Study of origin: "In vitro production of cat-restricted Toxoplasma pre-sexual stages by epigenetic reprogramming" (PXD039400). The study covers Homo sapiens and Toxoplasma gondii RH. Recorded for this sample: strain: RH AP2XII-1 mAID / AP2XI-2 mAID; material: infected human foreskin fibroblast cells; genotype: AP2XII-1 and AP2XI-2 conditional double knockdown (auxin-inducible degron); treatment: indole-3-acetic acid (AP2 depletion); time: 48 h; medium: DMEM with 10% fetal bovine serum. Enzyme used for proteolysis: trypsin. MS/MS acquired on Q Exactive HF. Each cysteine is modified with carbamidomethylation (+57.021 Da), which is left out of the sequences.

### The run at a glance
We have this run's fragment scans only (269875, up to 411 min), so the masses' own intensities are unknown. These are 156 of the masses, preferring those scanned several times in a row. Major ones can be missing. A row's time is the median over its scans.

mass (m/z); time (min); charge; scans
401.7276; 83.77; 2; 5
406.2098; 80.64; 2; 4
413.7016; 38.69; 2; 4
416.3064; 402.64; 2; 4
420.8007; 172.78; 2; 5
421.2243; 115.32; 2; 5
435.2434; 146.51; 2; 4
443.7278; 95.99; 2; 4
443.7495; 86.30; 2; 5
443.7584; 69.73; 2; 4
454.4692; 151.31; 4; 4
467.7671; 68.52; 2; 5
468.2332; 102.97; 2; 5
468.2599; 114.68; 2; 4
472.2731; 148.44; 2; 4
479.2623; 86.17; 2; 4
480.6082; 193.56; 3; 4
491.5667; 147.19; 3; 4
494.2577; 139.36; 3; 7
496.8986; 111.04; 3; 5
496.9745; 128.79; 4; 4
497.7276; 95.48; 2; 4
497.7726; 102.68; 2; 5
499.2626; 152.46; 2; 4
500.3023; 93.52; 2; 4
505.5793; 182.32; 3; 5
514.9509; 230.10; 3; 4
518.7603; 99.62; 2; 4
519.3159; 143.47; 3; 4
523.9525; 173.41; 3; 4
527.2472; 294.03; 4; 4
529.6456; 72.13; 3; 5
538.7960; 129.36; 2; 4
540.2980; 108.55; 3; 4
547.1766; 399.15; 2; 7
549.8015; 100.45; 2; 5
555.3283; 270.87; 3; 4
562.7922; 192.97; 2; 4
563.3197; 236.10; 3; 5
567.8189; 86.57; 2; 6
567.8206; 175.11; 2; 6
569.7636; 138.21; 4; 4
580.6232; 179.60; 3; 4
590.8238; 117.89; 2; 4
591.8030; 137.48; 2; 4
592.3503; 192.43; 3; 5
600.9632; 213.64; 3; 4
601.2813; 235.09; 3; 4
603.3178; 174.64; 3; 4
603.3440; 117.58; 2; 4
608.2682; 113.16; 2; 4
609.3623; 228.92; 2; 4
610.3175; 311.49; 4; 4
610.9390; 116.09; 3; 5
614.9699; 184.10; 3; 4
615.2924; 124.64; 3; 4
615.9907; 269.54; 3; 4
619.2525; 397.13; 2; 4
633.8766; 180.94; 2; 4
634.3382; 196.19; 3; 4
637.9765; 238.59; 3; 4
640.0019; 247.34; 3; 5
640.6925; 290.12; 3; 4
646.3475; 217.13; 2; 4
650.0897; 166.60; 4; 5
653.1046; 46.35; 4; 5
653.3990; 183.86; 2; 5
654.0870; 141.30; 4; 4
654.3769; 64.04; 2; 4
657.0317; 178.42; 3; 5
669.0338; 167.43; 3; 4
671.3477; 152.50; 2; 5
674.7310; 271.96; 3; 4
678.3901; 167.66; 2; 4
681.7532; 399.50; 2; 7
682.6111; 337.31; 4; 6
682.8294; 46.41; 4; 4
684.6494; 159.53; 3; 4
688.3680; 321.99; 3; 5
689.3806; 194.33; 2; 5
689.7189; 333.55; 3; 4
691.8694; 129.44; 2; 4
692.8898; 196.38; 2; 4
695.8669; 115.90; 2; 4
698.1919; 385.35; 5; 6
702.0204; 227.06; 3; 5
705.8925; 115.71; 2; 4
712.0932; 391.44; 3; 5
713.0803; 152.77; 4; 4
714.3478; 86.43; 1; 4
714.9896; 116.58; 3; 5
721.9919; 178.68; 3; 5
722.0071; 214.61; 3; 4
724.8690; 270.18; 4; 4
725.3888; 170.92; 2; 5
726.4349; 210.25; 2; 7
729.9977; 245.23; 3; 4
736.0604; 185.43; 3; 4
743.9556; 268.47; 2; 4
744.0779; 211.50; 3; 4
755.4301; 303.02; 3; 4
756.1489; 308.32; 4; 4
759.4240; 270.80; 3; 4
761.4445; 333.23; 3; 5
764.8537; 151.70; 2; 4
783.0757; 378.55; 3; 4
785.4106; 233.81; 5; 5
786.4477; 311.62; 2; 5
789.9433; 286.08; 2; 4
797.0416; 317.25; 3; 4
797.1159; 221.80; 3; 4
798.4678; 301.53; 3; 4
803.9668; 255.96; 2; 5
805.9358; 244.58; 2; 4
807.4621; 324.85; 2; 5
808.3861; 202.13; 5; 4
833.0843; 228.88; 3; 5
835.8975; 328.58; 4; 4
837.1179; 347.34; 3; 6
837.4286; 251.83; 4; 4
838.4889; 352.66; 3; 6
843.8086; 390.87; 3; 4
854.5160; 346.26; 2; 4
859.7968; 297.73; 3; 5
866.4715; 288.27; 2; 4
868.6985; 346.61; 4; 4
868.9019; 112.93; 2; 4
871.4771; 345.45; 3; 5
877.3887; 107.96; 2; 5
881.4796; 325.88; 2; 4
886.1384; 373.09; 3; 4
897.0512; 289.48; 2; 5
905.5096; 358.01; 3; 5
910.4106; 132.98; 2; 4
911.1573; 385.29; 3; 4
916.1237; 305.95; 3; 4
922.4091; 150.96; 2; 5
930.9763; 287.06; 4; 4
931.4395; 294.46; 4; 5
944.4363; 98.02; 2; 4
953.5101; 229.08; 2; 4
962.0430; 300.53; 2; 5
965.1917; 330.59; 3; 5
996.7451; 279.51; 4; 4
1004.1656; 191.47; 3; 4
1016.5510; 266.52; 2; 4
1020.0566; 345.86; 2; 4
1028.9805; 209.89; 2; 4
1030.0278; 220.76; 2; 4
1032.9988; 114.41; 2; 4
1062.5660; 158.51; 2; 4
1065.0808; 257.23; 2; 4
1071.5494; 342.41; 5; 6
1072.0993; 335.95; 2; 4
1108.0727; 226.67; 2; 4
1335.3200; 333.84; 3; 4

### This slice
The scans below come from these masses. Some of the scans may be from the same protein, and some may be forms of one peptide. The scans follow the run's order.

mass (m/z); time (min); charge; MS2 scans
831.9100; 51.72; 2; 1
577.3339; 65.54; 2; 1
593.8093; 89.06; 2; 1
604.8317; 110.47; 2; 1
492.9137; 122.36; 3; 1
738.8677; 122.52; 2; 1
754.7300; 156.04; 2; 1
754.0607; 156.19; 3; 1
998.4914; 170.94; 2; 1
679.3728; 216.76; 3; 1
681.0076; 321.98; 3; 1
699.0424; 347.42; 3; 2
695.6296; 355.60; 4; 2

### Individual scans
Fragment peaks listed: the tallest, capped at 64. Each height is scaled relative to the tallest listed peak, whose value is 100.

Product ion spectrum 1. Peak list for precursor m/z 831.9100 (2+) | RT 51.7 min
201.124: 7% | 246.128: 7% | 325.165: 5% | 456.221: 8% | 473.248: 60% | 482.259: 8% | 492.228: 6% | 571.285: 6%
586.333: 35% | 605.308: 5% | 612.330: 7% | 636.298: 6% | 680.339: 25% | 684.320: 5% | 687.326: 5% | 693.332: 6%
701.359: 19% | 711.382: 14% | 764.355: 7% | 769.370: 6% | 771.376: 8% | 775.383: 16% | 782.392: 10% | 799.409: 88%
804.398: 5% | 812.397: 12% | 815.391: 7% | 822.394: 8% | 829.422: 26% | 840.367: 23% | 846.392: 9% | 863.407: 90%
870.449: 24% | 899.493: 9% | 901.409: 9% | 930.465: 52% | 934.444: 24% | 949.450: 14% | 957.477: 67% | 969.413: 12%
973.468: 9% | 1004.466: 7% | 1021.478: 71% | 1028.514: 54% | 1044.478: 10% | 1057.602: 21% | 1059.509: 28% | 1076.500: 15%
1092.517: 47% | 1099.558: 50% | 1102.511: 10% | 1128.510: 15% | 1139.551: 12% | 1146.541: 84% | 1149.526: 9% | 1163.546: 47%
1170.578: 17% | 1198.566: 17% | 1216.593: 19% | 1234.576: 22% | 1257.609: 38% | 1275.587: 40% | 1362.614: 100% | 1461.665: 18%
Shortlist:
  EVLSAAASAPGQSAM[Oxidation]TR | highly likely
From: DNA helicase (BN1205_070150, A0A125YPL0, Toxoplasma gondii)
Fragment assignments: 863.407 y8, 799.409 y8-CH4SO, 1021.478 y10, 957.477 y10-CH4SO, 1028.514 y11-CH4SO, 1099.558 y12-CH4SO, 1163.546 y12, 1092.517 y11, 870.449 y9-CH4SO, 934.444 y9, 1234.576 y13, 1216.593 y13-H2O, 846.392 y8-NH3, 482.259 b5-H2O, 201.124 a2
Likely interfering peptide: VTVSESETQDIPNSR (2+), giving 473.248 y4, 586.333 y5, 701.359 y6, 829.422 y7, 930.465 y8, 1059.509 y9, 1146.541 y10, 1275.587 y11, 1362.614 y12

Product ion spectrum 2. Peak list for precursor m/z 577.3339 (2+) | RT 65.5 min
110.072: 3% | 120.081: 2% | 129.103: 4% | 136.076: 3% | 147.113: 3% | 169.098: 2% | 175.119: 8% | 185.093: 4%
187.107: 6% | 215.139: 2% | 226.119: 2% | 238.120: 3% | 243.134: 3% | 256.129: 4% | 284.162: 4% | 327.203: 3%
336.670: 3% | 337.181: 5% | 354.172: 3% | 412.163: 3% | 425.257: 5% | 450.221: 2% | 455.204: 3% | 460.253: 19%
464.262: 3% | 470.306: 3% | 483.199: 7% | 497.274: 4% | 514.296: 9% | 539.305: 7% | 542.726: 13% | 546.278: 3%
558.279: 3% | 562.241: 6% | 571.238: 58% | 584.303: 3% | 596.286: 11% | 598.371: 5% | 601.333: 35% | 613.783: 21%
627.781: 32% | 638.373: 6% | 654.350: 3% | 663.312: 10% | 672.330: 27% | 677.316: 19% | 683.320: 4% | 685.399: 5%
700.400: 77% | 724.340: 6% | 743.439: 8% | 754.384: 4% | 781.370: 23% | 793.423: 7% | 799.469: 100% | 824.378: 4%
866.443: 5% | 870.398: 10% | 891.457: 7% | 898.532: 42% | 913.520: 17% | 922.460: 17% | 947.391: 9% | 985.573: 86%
Shortlist:
  APSVVVSPIER | almost certain
From: M16 family peptidase, putative (BN1205_017120, A0A0F7UYU2, Toxoplasma gondii)
Fragment assignments: 799.469 y7, 985.573 y9, 700.400 y6, 898.532 y8, 601.333 y5, 514.296 y4, 175.119 y1, 187.107 internal SV, 284.162 internal PSV, 497.274 y4-NH3, 185.093 internal PS, 256.129 b3, 238.120 b3-H2O, 243.134 internal IE, 584.303 y5-NH3, 169.098 b2, 215.139 internal IE-CO

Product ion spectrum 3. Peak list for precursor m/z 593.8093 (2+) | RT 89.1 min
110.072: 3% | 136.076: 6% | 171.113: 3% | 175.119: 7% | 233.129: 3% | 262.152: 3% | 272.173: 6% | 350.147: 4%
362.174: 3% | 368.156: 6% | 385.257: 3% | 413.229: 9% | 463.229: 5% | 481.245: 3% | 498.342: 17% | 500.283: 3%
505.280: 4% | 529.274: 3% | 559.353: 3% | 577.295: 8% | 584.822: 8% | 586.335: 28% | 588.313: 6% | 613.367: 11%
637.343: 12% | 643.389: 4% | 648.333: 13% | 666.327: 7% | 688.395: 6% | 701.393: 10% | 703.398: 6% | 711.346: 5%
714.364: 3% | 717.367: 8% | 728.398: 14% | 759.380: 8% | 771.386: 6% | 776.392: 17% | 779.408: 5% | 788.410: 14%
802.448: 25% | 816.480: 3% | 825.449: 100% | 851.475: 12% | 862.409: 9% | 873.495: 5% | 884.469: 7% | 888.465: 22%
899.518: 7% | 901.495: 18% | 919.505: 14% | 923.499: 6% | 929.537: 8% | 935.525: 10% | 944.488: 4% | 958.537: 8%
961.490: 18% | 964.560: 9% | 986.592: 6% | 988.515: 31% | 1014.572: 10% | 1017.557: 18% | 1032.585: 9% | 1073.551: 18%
Shortlist:
  TPYPDDLPIR | almost certain
From: M16 family peptidase, putative (BN1205_017120, A0A0F7UYU2, Toxoplasma gondii)
Fragment assignments: 825.449 y7, 988.515 y8, 498.342 y4, 728.398 y6, 613.367 y5, 413.229 y7^2+, 175.119 y1, 136.076 immonium Y, 171.113 a2, 385.257 y3, 362.174 b3

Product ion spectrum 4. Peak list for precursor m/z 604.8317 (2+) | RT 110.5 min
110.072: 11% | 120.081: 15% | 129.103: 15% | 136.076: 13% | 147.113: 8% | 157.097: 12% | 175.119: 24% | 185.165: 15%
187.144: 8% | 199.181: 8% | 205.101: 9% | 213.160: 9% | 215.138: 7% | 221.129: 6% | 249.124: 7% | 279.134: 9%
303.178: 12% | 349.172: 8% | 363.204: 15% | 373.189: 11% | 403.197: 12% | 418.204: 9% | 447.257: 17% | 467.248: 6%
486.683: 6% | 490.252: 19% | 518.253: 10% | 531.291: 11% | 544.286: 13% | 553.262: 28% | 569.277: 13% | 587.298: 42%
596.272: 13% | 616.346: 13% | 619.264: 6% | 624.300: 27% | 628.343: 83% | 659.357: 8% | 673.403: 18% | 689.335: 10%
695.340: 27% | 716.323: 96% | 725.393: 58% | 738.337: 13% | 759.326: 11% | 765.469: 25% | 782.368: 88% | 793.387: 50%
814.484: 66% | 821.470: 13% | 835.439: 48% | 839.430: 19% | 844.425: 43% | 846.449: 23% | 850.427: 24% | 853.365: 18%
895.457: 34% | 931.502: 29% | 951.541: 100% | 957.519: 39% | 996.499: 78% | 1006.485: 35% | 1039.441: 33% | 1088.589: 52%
Shortlist:
  VLTLSAAGFSDK | almost certain
From: M16 family peptidase, putative (BN1205_017120, A0A0F7UYU2, Toxoplasma gondii)
Fragment assignments: 782.368 y8, 996.499 y10, 895.457 y9, 553.262 y5, 624.300 y6, 695.340 y7, 185.165 a2, 120.081 immonium F, 129.103 y1-H2O, 213.160 b2, 147.113 y1, 349.172 y3

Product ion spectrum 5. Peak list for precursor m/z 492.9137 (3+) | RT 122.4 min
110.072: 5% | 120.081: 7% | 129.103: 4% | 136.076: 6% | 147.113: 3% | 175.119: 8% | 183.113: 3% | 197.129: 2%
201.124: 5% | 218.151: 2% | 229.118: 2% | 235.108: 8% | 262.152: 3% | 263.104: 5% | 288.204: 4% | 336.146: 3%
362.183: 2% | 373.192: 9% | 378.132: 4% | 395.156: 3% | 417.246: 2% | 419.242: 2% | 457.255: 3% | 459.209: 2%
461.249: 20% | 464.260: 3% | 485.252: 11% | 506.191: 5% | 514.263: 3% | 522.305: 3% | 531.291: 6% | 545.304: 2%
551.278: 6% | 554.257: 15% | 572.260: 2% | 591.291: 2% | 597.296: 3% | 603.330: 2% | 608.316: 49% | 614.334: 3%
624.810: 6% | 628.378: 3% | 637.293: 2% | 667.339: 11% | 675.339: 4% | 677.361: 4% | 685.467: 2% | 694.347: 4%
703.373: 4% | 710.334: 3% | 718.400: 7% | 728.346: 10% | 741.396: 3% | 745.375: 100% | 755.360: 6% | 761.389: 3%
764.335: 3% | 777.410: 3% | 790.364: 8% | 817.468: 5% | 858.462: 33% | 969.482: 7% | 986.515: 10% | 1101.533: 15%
Shortlist:
  IDFDQIHFGQTR | almost certain
From: DNA helicase (BN1205_070150, A0A125YPL0, Toxoplasma gondii)
Fragment assignments: 745.375 y6, 608.316 y5, 858.462 y7, 461.249 y4, 1101.533 y9, 485.252 y8-NH3^2+, 728.346 y6-NH3, 986.515 y8, 373.192 y6^2+, 175.119 y1, 235.108 internal DF-CO, 969.482 y8-NH3, 120.081 immonium F, 624.810 y10^2+, 551.278 y9^2+, 110.072 immonium H, 506.191 internal DFDQ, 263.104 internal DF, 201.124 a2, 378.132 internal DFD, 591.291 y5-NH3, 229.118 b2

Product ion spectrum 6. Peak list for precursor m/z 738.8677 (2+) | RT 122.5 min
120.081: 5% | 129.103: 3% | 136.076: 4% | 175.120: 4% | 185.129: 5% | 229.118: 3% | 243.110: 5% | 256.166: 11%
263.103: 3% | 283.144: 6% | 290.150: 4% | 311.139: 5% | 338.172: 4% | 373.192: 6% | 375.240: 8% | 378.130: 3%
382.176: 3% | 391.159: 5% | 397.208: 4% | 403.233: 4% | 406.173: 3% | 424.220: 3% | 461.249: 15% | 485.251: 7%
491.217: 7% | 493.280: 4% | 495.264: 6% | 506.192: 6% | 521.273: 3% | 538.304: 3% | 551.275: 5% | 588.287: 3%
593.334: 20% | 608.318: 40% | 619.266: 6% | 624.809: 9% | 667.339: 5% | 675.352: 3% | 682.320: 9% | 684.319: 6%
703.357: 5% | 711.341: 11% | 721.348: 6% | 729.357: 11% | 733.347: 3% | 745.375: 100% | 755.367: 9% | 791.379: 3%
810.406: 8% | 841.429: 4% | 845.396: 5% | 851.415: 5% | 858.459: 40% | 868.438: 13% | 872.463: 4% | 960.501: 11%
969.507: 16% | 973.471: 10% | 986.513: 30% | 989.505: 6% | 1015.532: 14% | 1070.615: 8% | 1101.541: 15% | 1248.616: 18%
The same neutral mass as scan 5, at another charge and at about the same time. Recurring here: scan 5's y5, y6, y6^2+, y7, y8, y9, y9^2+ and y10^2+.
Shortlist:
  IDFDQIHFGQTR | almost certain
From: DNA helicase (BN1205_070150, A0A125YPL0, Toxoplasma gondii)
Fragment assignments: 745.375 y6, 858.459 y7, 608.318 y5, 986.513 y8, 1248.616 y10, 969.507 y8-NH3, 461.249 y4, 1101.541 y9, 682.320 y11^2+, 624.809 y10^2+, 485.251 y8-NH3^2+, 491.217 b4, 506.192 internal DFDQ, 619.266 b5, 373.192 y6^2+, 551.275 y9^2+, 391.159 internal FDQ, 851.415 b7-H2O, 120.081 immonium F, 841.429 y7-NH3, 175.120 y1, 229.118 b2, 263.103 internal DF, 378.130 internal DFD

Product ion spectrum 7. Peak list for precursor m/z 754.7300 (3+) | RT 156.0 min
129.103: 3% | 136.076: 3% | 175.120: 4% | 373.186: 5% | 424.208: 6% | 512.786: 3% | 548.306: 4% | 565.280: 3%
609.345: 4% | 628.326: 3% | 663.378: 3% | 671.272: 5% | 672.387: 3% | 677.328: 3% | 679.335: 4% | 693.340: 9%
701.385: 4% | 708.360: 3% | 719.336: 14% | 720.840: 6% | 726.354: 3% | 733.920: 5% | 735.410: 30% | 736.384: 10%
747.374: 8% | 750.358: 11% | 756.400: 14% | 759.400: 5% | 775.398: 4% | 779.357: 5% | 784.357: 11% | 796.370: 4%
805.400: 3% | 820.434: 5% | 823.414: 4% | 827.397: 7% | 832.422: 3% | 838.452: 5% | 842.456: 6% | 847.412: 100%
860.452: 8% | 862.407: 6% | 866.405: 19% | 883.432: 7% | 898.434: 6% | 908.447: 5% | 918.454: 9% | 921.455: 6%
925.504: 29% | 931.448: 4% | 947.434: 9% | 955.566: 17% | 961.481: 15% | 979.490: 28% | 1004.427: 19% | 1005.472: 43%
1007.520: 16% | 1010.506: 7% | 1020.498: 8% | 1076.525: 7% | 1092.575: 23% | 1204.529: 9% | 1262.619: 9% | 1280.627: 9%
Shortlist:
  ATEAIKEVLSAAASAPGQSAMTR selected as M+2 | highly likely
From: DNA helicase (BN1205_070150, A0A125YPL0, Toxoplasma gondii)
Fragment assignments: 847.412 y8, 1005.472 y10, 750.358 y7, 918.454 y9, 693.340 y6, 1076.525 y11, 424.208 y8^2+, 842.456 b8, 759.400 y16^2+, 175.120 y1, 548.306 b11-H2O^2+, 512.786 b10-H2O^2+, 565.280 y5, 726.354 b7-NH3

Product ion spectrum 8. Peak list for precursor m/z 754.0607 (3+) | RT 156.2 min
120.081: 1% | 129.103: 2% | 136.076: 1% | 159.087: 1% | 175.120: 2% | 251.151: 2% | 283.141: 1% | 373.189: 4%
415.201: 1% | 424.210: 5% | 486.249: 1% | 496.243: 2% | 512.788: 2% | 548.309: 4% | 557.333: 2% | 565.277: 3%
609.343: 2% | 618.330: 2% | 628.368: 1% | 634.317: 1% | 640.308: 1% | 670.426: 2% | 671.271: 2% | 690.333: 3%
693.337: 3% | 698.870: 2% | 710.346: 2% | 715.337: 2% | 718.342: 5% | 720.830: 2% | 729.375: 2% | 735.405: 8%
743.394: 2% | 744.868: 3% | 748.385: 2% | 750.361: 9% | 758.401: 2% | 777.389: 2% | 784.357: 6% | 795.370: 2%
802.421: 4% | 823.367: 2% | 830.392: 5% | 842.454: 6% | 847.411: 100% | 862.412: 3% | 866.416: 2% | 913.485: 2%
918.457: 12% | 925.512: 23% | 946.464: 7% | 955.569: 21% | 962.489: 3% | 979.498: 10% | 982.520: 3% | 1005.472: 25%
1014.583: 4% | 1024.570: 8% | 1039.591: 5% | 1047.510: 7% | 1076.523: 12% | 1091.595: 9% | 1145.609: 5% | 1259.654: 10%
Shortlist:
  ATEAIKEVLSAAASAPGQSAMTR | almost certain
From: DNA helicase (BN1205_070150, A0A125YPL0, Toxoplasma gondii)
Fragment assignments: 847.411 y8, 1005.472 y10, 1076.523 y11, 918.457 y9, 750.361 y7, 1024.570 b10-H2O, 842.454 b8, 830.392 y8-NH3, 424.210 y8^2+, 548.309 b11-H2O^2+, 693.337 y6, 565.277 y5, 743.394 b7, 175.120 y1, 512.788 b10-H2O^2+, 748.385 p-NH3^3+, 698.870 b15-NH3^2+, 415.201 y8-H2O^2+, 283.141 y5^2+, 486.249 b5

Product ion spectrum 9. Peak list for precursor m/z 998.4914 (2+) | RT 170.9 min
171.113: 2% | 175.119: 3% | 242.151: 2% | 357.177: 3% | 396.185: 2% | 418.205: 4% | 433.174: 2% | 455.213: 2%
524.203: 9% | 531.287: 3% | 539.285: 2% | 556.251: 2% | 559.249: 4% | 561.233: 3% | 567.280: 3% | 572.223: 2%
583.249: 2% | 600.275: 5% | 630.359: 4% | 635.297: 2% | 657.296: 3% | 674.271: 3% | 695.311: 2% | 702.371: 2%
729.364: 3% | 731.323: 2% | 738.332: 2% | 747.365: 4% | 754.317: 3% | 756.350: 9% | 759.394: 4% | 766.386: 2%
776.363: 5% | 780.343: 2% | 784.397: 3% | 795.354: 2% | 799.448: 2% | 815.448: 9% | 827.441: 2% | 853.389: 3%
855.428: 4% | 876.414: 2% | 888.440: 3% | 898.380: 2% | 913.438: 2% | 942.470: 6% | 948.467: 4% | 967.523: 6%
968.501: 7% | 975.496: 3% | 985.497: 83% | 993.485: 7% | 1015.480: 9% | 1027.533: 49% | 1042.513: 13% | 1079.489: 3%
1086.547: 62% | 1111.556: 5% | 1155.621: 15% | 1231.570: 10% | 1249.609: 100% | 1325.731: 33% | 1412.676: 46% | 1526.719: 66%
Shortlist:
  AVEGLNYYTPEEVIAGDR | almost certain
From: M16 family peptidase, putative (BN1205_017120, A0A0F7UYU2, Toxoplasma gondii)
Fragment assignments: 1249.609 y11, 985.497 y9, 1526.719 y13, 1086.547 y10, 1412.676 y12, 759.394 y7, 747.365 b7, 630.359 y6, 418.205 y4, 888.440 y8, 567.280 b6-NH3, 729.364 b7-H2O, 175.119 y1, 531.287 y5, 357.177 b4, 913.438 y16^2+, 242.151 internal IAG, 171.113 b2, 455.213 internal PEEV

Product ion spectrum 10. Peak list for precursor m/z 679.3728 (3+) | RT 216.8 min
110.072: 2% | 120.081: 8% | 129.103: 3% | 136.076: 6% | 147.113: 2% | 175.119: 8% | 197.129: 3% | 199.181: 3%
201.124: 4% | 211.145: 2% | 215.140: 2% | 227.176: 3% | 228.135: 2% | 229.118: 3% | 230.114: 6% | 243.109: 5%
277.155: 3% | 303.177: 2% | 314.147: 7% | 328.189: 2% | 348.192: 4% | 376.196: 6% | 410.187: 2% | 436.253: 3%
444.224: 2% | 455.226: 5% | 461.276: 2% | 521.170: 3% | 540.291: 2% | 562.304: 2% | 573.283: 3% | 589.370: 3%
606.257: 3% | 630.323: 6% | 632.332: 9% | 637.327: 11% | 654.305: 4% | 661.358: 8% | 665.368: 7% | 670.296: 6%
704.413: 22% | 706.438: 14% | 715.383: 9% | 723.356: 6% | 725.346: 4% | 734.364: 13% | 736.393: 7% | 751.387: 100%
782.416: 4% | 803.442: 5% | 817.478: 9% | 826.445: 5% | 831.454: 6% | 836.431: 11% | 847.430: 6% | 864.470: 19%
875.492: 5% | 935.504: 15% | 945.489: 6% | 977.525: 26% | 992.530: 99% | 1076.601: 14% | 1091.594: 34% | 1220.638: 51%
Shortlist:
  NQAYLLIEVGALPNIHDR | almost certain
From: M16 family peptidase, putative (BN1205_017120, A0A0F7UYU2, Toxoplasma gondii)
Fragment assignments: 751.387 y6, 992.530 y9, 1220.638 y11, 1091.594 y10, 864.470 y7, 935.504 y8, 734.364 y6-NH3, 175.119 y1, 314.147 b3, 376.196 y6^2+, 136.076 immonium Y, 243.109 b2, 201.124 internal EV-CO, 348.192 internal AYL, 229.118 internal EV, 227.176 internal LL, 277.155 internal YL, 199.181 internal LL-CO, 540.291 y4, 461.276 internal AYLL, 110.072 immonium H, 228.135 internal NI, 211.145 internal LP

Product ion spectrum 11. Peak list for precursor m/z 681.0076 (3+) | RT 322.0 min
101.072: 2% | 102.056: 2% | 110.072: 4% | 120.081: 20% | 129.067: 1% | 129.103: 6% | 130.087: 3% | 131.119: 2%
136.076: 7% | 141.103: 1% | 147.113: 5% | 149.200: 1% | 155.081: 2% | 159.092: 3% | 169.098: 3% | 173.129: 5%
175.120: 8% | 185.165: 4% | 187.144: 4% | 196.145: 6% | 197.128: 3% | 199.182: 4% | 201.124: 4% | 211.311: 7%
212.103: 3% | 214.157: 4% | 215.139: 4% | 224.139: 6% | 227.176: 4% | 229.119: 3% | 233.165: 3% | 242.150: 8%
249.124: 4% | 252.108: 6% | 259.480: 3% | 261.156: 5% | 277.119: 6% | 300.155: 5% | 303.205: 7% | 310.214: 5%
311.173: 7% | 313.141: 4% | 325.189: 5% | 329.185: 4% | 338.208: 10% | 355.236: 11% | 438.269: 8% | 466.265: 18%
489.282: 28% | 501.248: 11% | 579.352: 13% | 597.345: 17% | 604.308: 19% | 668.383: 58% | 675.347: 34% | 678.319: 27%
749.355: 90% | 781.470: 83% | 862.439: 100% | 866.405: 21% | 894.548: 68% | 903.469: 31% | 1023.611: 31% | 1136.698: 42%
Shortlist:
  NHPTLDAIFEEVADWGVK | almost certain
From: M16 family peptidase, putative (BN1205_017120, A0A0F7UYU2, Toxoplasma gondii)
Fragment assignments: 862.439 b8, 749.355 b7, 675.347 y6, 489.282 y4, 678.319 b6, 120.081 immonium F, 604.308 y5, 303.205 y3, 277.119 internal FE, 252.108 b2, 129.103 y1-H2O, 300.155 internal LDA, 147.113 y1, 215.139 internal TL, 201.124 internal LD-CO, 110.072 immonium H, 187.144 internal TL-CO, 249.124 internal FE-CO, 197.128 internal TL-H2O, 229.119 internal LD, 130.087 y1-NH3, 159.092 immonium W, 102.056 immonium E

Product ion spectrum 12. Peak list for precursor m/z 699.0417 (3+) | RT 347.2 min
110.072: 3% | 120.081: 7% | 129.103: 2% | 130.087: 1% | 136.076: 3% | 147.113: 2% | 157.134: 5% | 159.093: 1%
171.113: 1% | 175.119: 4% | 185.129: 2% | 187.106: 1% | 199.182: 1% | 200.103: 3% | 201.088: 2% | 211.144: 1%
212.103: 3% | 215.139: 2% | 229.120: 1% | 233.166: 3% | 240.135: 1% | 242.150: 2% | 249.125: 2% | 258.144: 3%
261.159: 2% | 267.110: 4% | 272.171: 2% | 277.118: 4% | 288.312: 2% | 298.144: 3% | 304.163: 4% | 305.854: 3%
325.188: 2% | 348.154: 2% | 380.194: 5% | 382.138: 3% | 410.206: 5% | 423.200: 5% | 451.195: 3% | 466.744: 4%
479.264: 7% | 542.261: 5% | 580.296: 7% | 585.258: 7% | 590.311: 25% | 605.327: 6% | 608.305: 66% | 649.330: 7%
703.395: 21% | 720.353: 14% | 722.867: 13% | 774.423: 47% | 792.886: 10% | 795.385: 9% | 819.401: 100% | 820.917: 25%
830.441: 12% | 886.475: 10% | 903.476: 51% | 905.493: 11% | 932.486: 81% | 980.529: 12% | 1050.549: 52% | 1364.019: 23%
Shortlist:
  HEIVEPNLLFEALSNLEK | almost certain
From: DNA helicase (BN1205_070150, A0A125YPL0, Toxoplasma gondii)
Fragment assignments: 819.401 b7, 932.486 b8, 608.305 b5, 1050.549 y9, 903.476 y8, 590.311 y5, 703.395 y6, 479.264 b4, 120.081 immonium F, 380.194 b3, 410.206 b7^2+, 157.134 internal AL-CO, 267.110 b2, 277.118 internal FE, 466.744 b8^2+, 233.166 internal LF-CO, 110.072 immonium H, 212.103 internal PN, 258.144 y2-H2O, 249.125 internal FE-CO, 325.188 internal PNL, 147.113 y1, 261.159 internal LF, 348.154 internal FEA, 185.129 internal AL, 201.088 internal EA, 129.103 y1-H2O, 240.135 b4^2+, 229.120 internal VE, 130.087 y1-NH3

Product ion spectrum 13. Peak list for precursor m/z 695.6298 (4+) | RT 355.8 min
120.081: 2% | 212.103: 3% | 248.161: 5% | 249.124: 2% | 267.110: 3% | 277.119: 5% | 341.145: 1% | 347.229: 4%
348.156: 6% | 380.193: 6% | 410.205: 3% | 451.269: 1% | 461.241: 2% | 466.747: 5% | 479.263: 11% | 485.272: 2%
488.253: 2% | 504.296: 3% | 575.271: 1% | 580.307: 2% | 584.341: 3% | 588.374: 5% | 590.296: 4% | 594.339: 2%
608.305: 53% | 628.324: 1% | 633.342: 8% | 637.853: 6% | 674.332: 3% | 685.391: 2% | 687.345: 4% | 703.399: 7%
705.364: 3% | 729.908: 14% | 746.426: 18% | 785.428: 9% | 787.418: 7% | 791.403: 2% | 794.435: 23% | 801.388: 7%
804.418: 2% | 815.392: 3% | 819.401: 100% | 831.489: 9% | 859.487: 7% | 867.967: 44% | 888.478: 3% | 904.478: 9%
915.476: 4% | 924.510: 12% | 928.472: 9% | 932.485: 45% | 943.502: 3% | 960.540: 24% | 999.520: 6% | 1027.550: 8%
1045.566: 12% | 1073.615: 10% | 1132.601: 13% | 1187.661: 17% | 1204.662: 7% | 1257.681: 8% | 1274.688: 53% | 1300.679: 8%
Compared with scan 12, the neutral mass is about 684.39 Da heavier. Shared peaks include scan 12's b2, b3, b4, b5, b7, b7^2+, b8 and b8^2+. Shifted by that mass: that scan's y1 to 831.489 (y7 here), y5 to 1274.688 (y11 here).
Shortlist:
  HEIVEPNLLFEALSNLEKDQIVTK | almost certain
From: DNA helicase (BN1205_070150, A0A125YPL0, Toxoplasma gondii)
Fragment assignments: 819.401 b7, 608.305 b5, 1274.688 y11, 932.485 b8, 867.967 y15^2+, 960.540 y8, 794.435 y14^2+, 1187.661 y10, 729.908 y13^2+, 1045.566 b9, 924.510 y16^2+, 479.263 b4, 1073.615 y9, 785.428 y14-H2O^2+, 831.489 y7, 1257.681 y11-NH3, 1027.550 b9-H2O, 703.399 y6, 801.388 b7-H2O, 380.193 b3, 348.156 internal FEA, 637.853 y11^2+, 466.747 b8^2+, 588.374 y5, 248.161 y2, 277.119 internal FE, 687.345 b6-H2O, 590.296 b5-H2O, 347.229 y3, 267.110 b2, 410.205 b7^2+, 212.103 internal PN, 705.364 b6, 943.502 y8-NH3, 120.081 immonium F, 249.124 internal FE-CO, 791.403 a7, 580.307 a5, 594.339 y10^2+, 485.272 internal NLEK, 461.241 internal LFEA, 685.391 y6-H2O, 341.145 internal EPN, 451.269 a4
Likely interfering peptide: VM[Oxidation]QLWLPAGDTLLEMVVR (3+), giving 488.253 b4, 504.296 y4, 633.342 y5, 674.332 b5, 746.426 y6, 787.418 b6, 1132.601 y10

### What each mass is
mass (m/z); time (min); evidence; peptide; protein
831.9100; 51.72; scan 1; EVLSAAASAPGQSAM[Oxidation]TR; DNA helicase (A0A125YPL0)
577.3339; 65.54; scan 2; APSVVVSPIER; M16 family peptidase, putative (A0A0F7UYU2)
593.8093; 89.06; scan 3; TPYPDDLPIR; M16 family peptidase, putative (A0A0F7UYU2)
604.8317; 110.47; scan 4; VLTLSAAGFSDK; M16 family peptidase, putative (A0A0F7UYU2)
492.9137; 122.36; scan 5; IDFDQIHFGQTR; DNA helicase (A0A125YPL0)
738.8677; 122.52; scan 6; IDFDQIHFGQTR; DNA helicase (A0A125YPL0)
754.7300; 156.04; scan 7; ATEAIKEVLSAAASAPGQSAMTR selected as M+2; DNA helicase (A0A125YPL0)
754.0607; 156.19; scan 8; ATEAIKEVLSAAASAPGQSAMTR; DNA helicase (A0A125YPL0)
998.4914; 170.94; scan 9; AVEGLNYYTPEEVIAGDR; M16 family peptidase, putative (A0A0F7UYU2)
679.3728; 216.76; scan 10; NQAYLLIEVGALPNIHDR; M16 family peptidase, putative (A0A0F7UYU2)
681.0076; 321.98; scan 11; NHPTLDAIFEEVADWGVK; M16 family peptidase, putative (A0A0F7UYU2)
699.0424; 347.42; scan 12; HEIVEPNLLFEALSNLEK; DNA helicase (A0A125YPL0)
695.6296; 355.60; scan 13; HEIVEPNLLFEALSNLEKDQIVTK; DNA helicase (A0A125YPL0)

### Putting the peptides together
- Scans 1, 5, 6, 7, 8, 12 and 13: 5 peptides of DNA helicase (BN1205_070150, A0A125YPL0, Toxoplasma gondii). These scans cover residues 916-927, 936-958 and 976-999 of its 1014 residues.
- Scans 2, 3, 4, 9, 10 and 11: 6 peptides of M16 family peptidase, putative (BN1205_017120, A0A0F7UYU2, Toxoplasma gondii). These scans cover residues 413-430, 640-651, 839-856, 1131-1140, 1153-1163 and 1412-1429 of its 1620 residues.